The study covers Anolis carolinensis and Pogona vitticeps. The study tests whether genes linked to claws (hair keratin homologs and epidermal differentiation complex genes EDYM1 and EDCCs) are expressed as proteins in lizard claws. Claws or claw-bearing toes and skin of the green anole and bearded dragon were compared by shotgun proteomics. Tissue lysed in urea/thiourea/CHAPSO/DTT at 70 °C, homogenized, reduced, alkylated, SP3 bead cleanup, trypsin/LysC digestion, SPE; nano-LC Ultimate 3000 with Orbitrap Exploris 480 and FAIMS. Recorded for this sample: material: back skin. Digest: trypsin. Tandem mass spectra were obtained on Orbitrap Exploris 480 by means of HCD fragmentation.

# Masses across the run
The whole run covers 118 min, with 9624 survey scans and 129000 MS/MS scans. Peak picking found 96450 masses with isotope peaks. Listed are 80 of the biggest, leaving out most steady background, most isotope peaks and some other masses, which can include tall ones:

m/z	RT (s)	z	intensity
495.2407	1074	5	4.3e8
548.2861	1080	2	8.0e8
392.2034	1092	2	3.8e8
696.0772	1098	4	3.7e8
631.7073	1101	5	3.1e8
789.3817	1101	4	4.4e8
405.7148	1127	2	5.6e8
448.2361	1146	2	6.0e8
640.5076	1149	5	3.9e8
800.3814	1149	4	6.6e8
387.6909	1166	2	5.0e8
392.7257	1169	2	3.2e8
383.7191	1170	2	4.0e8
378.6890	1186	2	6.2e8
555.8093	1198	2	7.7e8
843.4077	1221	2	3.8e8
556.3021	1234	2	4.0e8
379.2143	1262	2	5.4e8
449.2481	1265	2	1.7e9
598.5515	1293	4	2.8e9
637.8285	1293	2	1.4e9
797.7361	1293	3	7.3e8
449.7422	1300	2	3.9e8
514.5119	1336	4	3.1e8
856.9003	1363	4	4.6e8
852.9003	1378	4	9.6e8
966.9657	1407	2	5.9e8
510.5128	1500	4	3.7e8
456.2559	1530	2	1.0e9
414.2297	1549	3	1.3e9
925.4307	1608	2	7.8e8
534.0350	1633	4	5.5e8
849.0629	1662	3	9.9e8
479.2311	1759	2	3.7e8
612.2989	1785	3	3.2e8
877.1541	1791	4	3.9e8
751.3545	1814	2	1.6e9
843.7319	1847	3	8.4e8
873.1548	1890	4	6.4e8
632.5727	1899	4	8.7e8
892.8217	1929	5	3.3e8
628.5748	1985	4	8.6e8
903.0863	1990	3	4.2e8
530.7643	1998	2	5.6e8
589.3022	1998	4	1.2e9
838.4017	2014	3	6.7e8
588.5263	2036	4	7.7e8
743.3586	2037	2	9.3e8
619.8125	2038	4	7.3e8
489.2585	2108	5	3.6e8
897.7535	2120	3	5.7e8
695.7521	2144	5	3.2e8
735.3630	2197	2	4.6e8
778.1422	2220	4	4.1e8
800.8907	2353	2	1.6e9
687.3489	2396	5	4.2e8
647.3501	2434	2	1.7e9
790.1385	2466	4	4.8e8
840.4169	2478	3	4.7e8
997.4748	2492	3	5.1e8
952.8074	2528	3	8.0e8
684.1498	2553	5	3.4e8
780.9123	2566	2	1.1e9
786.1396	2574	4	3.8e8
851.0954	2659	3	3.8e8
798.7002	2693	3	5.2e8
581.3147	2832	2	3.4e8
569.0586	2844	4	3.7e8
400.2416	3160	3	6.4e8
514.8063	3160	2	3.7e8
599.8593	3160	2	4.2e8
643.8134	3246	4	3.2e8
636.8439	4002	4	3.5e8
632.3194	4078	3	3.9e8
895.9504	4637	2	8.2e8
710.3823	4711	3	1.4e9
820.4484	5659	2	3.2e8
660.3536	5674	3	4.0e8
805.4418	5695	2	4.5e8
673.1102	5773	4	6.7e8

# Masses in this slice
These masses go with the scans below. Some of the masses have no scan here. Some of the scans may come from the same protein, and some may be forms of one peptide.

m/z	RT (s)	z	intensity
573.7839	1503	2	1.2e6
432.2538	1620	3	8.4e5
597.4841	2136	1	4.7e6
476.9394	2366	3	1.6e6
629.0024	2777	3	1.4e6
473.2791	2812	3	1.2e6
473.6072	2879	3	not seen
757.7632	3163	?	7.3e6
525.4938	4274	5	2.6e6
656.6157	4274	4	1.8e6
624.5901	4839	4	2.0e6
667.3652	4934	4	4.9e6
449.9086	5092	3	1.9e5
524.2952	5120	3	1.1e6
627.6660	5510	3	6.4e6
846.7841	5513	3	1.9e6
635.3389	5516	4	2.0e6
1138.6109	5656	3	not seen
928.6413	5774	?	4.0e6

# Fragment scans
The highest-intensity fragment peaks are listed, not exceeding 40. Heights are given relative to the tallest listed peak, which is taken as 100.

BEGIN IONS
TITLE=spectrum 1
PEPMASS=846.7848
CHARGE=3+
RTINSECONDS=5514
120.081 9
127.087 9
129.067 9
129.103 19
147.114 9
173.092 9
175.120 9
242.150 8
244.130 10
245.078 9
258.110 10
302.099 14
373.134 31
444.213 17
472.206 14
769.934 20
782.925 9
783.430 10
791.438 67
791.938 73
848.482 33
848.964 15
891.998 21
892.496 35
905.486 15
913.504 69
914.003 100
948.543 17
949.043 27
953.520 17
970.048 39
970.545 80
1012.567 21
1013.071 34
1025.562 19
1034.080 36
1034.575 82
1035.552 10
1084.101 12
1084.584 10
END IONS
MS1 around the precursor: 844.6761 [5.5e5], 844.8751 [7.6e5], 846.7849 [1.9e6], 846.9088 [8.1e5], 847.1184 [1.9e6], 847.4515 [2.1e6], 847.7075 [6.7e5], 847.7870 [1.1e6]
Labelled peaks: 175.120: y1, 953.520: y8, 791.438: y13^2, 913.504: y15^2, 970.048: y16^2, 1034.080: y17^2, 129.067: b2, 258.110: b3, 373.134: b4, 472.206: b5, 782.925: y13-17^2, 1025.562: y17-17^2, 444.213: a5, 302.099: GED internal, 120.081: imm(F), 783.430: y13-17^2 isotope, 791.938: y13^2 isotope, 914.003: y15^2 isotope, 970.545: y16^2 isotope, 1034.575: y17^2 isotope
Leading candidate: AGEDVQIMIPFK(+43.01)GRPPPTVTWR (35%)
Source protein: Titin (TTN, A0ABM5EUM0), if the peptide is right

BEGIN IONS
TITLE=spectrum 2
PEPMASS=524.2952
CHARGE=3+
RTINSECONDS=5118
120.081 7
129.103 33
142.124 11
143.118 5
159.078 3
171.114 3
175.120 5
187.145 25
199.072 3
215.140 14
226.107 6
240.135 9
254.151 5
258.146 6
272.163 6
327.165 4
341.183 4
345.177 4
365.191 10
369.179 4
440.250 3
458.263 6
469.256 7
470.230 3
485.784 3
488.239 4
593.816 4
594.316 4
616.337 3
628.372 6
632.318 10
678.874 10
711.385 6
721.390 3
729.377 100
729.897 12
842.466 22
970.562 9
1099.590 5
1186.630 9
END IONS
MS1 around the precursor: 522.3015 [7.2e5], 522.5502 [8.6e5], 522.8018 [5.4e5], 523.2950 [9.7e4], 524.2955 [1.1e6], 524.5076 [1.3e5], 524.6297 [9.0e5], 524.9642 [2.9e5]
Labelled peaks: 175.120: y1, 469.256: y3, 632.318: y4, 729.377: y5, 365.191: y5^2, 842.466: y6, 970.562: y7, 485.784: y7^2, 1099.590: y8, 1186.630: y9, 593.816: y9^2, 678.874: y11^2, 215.140: b2, 272.163: b3, 254.151: b3-18, 616.337: b11-18^2, 187.145: a2, 143.118: GL-28 internal, 159.078: TG internal, 171.114: GL internal, 240.135: EK-18 internal, 258.146: EK internal, 327.165: SEK-18 internal, 345.177: SEK internal, 458.263: LSEK internal, 120.081: imm(F), 594.316: y9^2 isotope
Leading candidate: ITGLSEKIPYFFR (99%)
Source protein: Titin (TTN, A0ABM5EUM0)

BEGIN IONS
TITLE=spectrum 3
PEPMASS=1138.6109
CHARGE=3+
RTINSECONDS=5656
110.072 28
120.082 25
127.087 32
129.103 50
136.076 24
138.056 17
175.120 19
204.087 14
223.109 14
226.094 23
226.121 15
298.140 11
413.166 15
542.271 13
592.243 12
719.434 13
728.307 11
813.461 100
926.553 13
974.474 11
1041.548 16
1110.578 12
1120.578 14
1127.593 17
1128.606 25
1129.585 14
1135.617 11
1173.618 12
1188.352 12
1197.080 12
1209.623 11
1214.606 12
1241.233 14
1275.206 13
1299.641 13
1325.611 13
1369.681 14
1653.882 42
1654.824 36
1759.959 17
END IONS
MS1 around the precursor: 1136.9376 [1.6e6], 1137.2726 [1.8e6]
Labelled peaks: 175.120: y1, 813.461: y8, 926.553: y9, 1128.606: y11, 1759.959: b17, 1120.578: y21-17^2, 298.140: PEA internal, 136.076: imm(Y)
Leading candidate: SDGVTTGPITVKDYIIVPEADLSDIPGGQVTVR with an M+1 precursor (60%)
Source protein: Titin (TTN, A0ABM5EUM0), if the peptide is right

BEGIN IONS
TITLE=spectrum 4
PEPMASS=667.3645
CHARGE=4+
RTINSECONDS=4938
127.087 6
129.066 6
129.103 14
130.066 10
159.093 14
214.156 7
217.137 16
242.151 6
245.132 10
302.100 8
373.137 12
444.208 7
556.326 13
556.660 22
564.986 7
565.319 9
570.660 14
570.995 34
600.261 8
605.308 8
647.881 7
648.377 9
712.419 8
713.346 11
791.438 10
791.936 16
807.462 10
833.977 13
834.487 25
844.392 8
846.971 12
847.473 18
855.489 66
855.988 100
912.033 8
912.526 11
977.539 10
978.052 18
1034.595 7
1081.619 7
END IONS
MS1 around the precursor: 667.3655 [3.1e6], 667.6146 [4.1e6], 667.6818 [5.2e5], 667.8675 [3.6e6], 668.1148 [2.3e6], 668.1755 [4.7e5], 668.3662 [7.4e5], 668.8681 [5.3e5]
Labelled peaks: 1081.619: y9, 647.881: y11^2, 855.489: y14^2, 570.660: y14^3, 912.033: y15^2, 977.539: y16^2, 129.066: b2, 373.137: b4, 600.261: b6, 713.346: b7, 844.392: b8, 129.103: y1-18, 846.971: y14-17^2, 302.100: GED internal, 159.093: imm(W), 847.473: y14-17^2 isotope, 855.988: y14^2 isotope
Leading candidate: AGEDVQIMIPFK(+43.01)GRPPPTVTWRK (35%)
Source protein: Titin (TTN, A0ABM5EUM0), if the peptide is right

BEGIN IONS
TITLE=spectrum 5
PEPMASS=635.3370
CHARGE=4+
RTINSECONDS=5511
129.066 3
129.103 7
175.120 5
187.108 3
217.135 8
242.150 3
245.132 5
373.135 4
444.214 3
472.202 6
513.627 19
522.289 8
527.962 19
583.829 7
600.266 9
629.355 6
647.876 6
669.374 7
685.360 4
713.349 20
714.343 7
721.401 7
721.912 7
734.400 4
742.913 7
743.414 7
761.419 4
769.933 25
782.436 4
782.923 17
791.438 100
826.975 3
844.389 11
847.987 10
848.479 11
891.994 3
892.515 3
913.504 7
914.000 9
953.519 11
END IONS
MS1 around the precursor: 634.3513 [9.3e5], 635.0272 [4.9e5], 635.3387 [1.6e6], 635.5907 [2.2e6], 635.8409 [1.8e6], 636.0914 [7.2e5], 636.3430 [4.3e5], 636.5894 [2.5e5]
Labelled peaks: 175.120: y1, 953.519: y8, 583.829: y10^2, 669.374: y11^2, 742.913: y12^2, 791.438: y13^2, 527.962: y13^3, 847.987: y14^2, 913.504: y15^2, 129.066: b2, 373.135: b4, 472.202: b5, 600.266: b6, 713.349: b7, 844.389: b8, 734.400: y12-17^2, 782.436: y13-18^2, 782.923: y13-17^2, 444.214: a5, 242.150: QI internal, 245.132: IM internal, 629.355: PFK(+43.01)GR internal, 743.414: y12^2 isotope, 914.000: y15^2 isotope
Leading candidate: AGEDVQIMIPFK(+43.01)GRPPPTVTWR (85%)
Source protein: Titin (TTN, A0ABM5EUM0)

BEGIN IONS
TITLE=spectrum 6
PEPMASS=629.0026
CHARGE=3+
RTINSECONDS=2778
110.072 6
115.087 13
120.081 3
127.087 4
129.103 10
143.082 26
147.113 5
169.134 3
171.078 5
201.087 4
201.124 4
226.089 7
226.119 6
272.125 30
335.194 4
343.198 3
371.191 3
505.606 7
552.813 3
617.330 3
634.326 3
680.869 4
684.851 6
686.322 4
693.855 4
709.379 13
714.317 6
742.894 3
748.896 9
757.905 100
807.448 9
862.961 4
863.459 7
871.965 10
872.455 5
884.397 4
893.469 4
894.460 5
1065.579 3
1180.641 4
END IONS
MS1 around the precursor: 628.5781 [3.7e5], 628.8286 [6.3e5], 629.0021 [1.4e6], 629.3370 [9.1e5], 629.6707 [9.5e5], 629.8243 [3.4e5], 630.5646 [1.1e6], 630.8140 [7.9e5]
Labelled peaks: 147.113: y1, 335.194: y3, 680.869: y12^2, 709.379: y13^2, 757.905: y14^2, 807.448: y15^2, 871.965: y16^2, 143.082: b2, 272.125: b3, 371.191: b4, 129.103: y1-18, 748.896: y14-18^2, 862.961: y16-18^2, 115.087: a2, 343.198: a4, 201.087: AE internal, 863.459: y16-18^2 isotope
Leading candidate: AAEVPGPVRDLAMKDSTK (90%)
Source protein: Titin (TTN, A0ABM5EUM0)

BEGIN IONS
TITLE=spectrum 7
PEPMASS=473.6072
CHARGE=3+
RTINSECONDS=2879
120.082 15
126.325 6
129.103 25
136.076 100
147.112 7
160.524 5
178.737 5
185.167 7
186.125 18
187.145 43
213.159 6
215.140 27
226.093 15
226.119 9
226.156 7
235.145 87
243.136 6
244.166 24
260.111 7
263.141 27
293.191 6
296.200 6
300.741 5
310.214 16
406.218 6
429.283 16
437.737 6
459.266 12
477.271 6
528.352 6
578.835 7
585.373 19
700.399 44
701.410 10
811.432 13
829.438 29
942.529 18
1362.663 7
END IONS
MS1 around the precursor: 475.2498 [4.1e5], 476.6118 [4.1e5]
Labelled peaks: 147.112: y1, 244.166: y2, 429.283: y4, 528.352: y5, 585.373: y6, 293.191: y6^2, 700.399: y7, 829.438: y8, 942.529: y9, 578.835: y11^2, 263.141: b2, 477.271: b4, 129.103: y1-18, 226.156: y2-18, 811.432: y8-18, 406.218: y8-18^2, 459.266: b4-18, 235.145: a2, 185.167: VL-28 internal, 186.125: GK internal, 187.145: LT-28 internal, 213.159: VL internal, 215.140: LT internal, 243.136: IE internal, 136.076: imm(Y)
Leading candidate: YVLTIEN(+0.98)GVGKPK (90%)
Source protein: Titin (TTN, A0ABM5EUM0)

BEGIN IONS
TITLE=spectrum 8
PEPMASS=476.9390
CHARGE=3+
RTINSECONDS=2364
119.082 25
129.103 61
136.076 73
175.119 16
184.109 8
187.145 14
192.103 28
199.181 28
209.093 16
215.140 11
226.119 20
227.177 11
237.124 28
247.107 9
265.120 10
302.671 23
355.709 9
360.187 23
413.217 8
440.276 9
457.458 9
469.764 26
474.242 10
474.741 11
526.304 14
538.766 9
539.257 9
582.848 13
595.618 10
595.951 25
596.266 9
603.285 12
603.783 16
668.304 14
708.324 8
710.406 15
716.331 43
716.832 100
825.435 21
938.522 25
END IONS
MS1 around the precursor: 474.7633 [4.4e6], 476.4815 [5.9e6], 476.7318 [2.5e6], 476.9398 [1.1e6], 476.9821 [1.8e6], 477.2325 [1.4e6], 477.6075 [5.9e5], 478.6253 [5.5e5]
Labelled peaks: 440.276: y3, 710.406: y6, 355.709: y6^2, 825.435: y7, 413.217: y7^2, 938.522: y8, 469.764: y8^2, 526.304: y9^2, 582.848: y10^2, 265.120: b2, 129.103: y1-18, 247.107: b2-18, 360.187: b3-18, 237.124: a2, 136.076: imm(Y)
Leading candidate: YTLILDNGVHRK (99%)
Source protein: Titin (TTN, A0ABM5EUM0)

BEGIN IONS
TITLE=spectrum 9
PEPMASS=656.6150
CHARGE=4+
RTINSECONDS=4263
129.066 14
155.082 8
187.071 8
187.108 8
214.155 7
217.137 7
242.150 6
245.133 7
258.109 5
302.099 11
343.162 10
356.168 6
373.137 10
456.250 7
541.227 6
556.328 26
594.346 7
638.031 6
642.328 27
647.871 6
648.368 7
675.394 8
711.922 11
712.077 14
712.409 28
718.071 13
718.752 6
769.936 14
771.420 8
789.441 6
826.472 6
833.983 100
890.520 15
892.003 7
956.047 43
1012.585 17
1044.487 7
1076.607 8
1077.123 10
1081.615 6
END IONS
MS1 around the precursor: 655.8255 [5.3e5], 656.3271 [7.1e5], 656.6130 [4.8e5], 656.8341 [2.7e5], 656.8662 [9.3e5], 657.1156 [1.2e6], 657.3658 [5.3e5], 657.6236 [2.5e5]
Against scan 5, the neutral mass is about 85.11 Da heavier. The peaks in common include that scan's b2 and b4. Moved by the same mass, divided by the ion's charge: scan 5's y11^2 to 711.922 (y12^2 here), y13^2 to 833.983 (y14^2 here), y13^3 to 556.328 (y14^3 here), y15^2 to 956.047 (y16^2 here).
Labelled peaks: 1081.615: y9, 647.871: y11^2, 711.922: y12^2, 833.983: y14^2, 556.328: y14^3, 890.520: y15^2, 956.047: y16^2, 1012.585: y17^2, 675.394: y17^3, 1076.607: y18^2, 718.071: y18^3, 789.441: y20^3, 129.066: b2, 258.109: b3, 373.137: b4, 187.071: GE internal, 214.155: QI-28 internal, 217.137: IM-28 internal, 242.150: QI internal, 245.133: IM internal, 302.099: GED internal, 343.162: DVQ internal, 648.368: y11^2 isotope
Leading candidate: AGEDVQIMIPFKGRPPPTVTWRK (99%)
Source protein: Titin (TTN, A0ABM5EUM0)

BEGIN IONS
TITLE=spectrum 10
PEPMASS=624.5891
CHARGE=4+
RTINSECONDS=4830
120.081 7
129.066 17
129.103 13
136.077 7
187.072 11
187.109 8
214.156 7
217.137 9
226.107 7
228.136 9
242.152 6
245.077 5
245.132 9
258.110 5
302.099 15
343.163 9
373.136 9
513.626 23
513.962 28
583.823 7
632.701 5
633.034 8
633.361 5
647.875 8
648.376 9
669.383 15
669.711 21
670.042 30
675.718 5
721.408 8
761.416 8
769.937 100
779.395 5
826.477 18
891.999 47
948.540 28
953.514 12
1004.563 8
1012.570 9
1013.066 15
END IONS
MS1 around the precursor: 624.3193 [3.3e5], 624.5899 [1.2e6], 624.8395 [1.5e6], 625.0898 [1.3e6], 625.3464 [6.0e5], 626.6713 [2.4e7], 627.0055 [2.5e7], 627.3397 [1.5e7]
Against scan 5, this peptide measures about 42.99 Da lighter. Shared peaks include that scan's b2, b4 and y10^2. Moved by the same mass, divided by the ion's charge: scan 5's y11^2 to 647.875, y12^2 to 721.408, y13^2 to 769.937, y13^3 to 513.626, y14^2 to 826.477.
Labelled peaks: 583.823: y10^2, 647.875: y11^2, 721.408: y12^2, 769.937: y13^2, 513.626: y13^3, 826.477: y14^2, 891.999: y15^2, 948.540: y16^2, 632.701: y16^3, 1012.570: y17^2, 129.066: b2, 258.110: b3, 373.136: b4, 761.416: y13-17^2, 187.072: GE internal, 214.156: QI-28 internal, 217.137: IM-28 internal, 228.136: VQ internal, 242.152: QI internal, 245.077: ED internal, 245.132: IM internal, 302.099: GED internal, 343.163: DVQ internal, 120.081: imm(F), 513.962: y13^3 isotope, 633.034: y16^3 isotope, 648.376: y11^2 isotope, 1013.066: y17^2 isotope
Leading candidate: AGEDVQIMIPFKGRPPPTVTWR (99%)
Source protein: Titin (TTN, A0ABM5EUM0)

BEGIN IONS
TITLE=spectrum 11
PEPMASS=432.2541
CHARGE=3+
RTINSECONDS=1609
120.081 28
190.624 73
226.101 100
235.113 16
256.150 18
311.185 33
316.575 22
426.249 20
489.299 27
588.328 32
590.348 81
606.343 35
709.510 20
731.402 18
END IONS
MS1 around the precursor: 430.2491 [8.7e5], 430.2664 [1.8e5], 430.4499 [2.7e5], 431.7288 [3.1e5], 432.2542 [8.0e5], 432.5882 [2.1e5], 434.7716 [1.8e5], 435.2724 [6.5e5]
Labelled peaks: 489.299: y3, 590.348: y4, 311.185: b3, 606.343: b6, 588.328: b6-18, 426.249: precursor-18^3
Leading candidate: GRPPPTVTWRK (90%)
Source protein: Titin (TTN, A0ABM5EUM0)

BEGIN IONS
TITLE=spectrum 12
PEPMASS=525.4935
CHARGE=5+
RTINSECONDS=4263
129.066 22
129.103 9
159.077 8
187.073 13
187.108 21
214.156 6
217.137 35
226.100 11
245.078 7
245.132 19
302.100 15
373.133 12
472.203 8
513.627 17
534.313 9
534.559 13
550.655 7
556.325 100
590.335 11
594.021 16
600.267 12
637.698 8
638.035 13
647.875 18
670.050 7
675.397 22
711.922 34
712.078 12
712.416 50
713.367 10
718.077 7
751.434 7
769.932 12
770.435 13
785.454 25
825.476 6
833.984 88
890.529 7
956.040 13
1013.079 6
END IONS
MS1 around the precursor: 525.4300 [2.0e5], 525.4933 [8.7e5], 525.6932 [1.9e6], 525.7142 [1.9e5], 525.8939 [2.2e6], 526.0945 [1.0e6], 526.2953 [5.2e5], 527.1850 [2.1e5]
Same neutral mass as scan 9, in a different charge state and at about the same time. Recurring here: scan 9's y11^2, y12^2, y14^2, y14^3, y15^2, y16^2, y17^3 and y18^3.
Labelled peaks: 590.335: y4, 647.875: y11^2, 711.922: y12^2, 785.454: y13^2, 833.984: y14^2, 556.325: y14^3, 890.529: y15^2, 594.021: y15^3, 956.040: y16^2, 637.698: y16^3, 675.397: y17^3, 718.077: y18^3, 129.066: b2, 373.133: b4, 472.203: b5, 600.267: b6, 129.103: y1-18, 825.476: y14-17^2, 159.077: GE-28 internal, 187.073: GE internal, 217.137: IM-28 internal, 245.078: ED internal, 245.132: IM internal, 302.100: GED internal, 638.035: y16^3 isotope
Leading candidate: AGEDVQIMIPFKGRPPPTVTWRK (99%)
Source protein: Titin (TTN, A0ABM5EUM0)

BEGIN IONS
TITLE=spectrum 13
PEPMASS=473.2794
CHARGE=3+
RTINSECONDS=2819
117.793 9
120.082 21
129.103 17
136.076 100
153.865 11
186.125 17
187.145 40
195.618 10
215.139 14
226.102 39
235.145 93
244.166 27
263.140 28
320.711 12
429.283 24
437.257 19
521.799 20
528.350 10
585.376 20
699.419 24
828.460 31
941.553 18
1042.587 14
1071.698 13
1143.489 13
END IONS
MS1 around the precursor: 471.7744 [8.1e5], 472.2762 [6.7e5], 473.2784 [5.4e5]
Compared with scan 7, the neutral mass is about 0.98 Da lighter. The peaks in common include that scan's b2, y2, y4, y5 and y6. Moved by the same mass: scan 7's y7 to 699.419, y8 to 828.460, y9 to 941.553.
Labelled peaks: 244.166: y2, 429.283: y4, 528.350: y5, 585.376: y6, 699.419: y7, 828.460: y8, 941.553: y9, 1042.587: y10, 521.799: y10^2, 263.140: b2, 129.103: y1-18, 235.145: a2, 186.125: GK internal, 187.145: LT-28 internal, 215.139: LT internal, 136.076: imm(Y)
Leading candidate: YVLTIENGVGKPK (90%)
Source protein: Titin (TTN, A0ABM5EUM0)

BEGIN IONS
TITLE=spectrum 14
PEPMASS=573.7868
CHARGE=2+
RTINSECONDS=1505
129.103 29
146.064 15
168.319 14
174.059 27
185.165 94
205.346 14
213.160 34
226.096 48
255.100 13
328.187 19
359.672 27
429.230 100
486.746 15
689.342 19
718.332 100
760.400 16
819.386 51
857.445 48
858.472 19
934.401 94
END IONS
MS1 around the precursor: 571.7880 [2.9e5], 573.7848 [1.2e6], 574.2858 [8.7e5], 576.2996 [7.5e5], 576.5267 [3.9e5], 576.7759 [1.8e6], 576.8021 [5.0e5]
Labelled peaks: 718.332: y6, 359.672: y6^2, 819.386: y7, 934.401: y8, 213.160: b2, 328.187: b3, 429.230: b4, 185.165: a2
Leading candidate: VLDTPSAC(+57.02)QR (90%)
Source protein: Titin (TTN, A0ABM5EUM0)

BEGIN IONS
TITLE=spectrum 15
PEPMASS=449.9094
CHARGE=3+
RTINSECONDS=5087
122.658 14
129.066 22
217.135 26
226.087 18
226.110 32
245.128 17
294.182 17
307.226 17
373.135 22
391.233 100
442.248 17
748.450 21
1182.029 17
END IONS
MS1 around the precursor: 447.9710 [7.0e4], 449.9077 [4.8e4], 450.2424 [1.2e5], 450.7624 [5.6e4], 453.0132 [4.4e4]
Labelled peaks: 294.182: y2, 391.233: y3, 748.450: y6, 129.066: b2, 373.135: b4, 217.135: PF-28 internal, 245.128: PF internal
Leading candidate: AGEDVQIMIPFK (90%)
Source protein: Titin (TTN, A0ABM5EUM0)

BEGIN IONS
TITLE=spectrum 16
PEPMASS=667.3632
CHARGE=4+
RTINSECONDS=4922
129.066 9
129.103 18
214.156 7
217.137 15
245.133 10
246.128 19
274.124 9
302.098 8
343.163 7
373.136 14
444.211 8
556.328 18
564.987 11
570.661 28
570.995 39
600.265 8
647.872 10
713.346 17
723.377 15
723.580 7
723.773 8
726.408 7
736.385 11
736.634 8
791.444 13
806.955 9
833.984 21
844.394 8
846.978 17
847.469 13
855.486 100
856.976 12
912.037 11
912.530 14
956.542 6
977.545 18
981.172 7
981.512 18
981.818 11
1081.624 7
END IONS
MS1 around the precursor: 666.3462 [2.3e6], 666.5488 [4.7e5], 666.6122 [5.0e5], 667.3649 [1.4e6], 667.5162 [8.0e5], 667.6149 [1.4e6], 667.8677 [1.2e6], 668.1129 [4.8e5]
Labelled peaks: 1081.624: y9, 647.872: y11^2, 806.955: y13^2, 855.486: y14^2, 570.661: y14^3, 912.037: y15^2, 977.545: y16^2, 129.066: b2, 373.136: b4, 600.265: b6, 713.346: b7, 844.394: b8, 129.103: y1-18, 846.978: y14-17^2, 217.137: IM-28 internal, 245.133: IM internal, 302.098: GED internal, 343.163: DVQ internal, 726.408: PFK(+43.01)GRP internal, 570.995: y14^3 isotope
Leading candidate: AGEDVQIMIPFK(+43.01)GRPPPTVTWRK (40%)
Source protein: Titin (TTN, A0ABM5EUM0), if the peptide is right

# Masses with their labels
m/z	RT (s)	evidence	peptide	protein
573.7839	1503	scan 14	VLDTPSAC(+57.02)QR	TTN
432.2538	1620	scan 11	GRPPPTVTWRK	TTN
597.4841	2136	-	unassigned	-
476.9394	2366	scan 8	YTLILDNGVHRK	TTN
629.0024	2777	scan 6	AAEVPGPVRDLAMKDSTK	TTN
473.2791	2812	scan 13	YVLTIENGVGKPK	TTN
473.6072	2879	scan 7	YVLTIEN(+0.98)GVGKPK	TTN
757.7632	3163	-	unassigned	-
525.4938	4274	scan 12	AGEDVQIMIPFKGRPPPTVTWRK	TTN
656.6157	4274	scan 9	AGEDVQIMIPFKGRPPPTVTWRK	TTN
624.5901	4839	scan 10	AGEDVQIMIPFKGRPPPTVTWR	TTN
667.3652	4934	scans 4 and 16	AGEDVQIMIPFK(+43.01)GRPPPTVTWRK (only a guess)	TTN, if the peptide is right
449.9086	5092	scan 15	AGEDVQIMIPFK	TTN
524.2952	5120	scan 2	ITGLSEKIPYFFR	TTN
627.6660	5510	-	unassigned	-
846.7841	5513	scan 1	AGEDVQIMIPFK(+43.01)GRPPPTVTWR (only a guess)	TTN, if the peptide is right
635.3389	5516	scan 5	AGEDVQIMIPFK(+43.01)GRPPPTVTWR	TTN
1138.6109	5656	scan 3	SDGVTTGPITVKDYIIVPEADLSDIPGGQVTVR with an M+1 precursor (uncertain)	TTN, if the peptide is right
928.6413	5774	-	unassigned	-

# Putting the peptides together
- Scans 2, 5, 6, 7, 8, 9, 10, 11, 12, 13, 14 and 15: 9 peptides of Titin (TTN, A0ABM5EUM0). These scans cover residues 29358-29380, 29415-29427, 29435-29444, 29499-29511, 29532-29549 and 29707-29718 of its 35318 residues. Scans 1, 3, 4 and 16 may belong here too.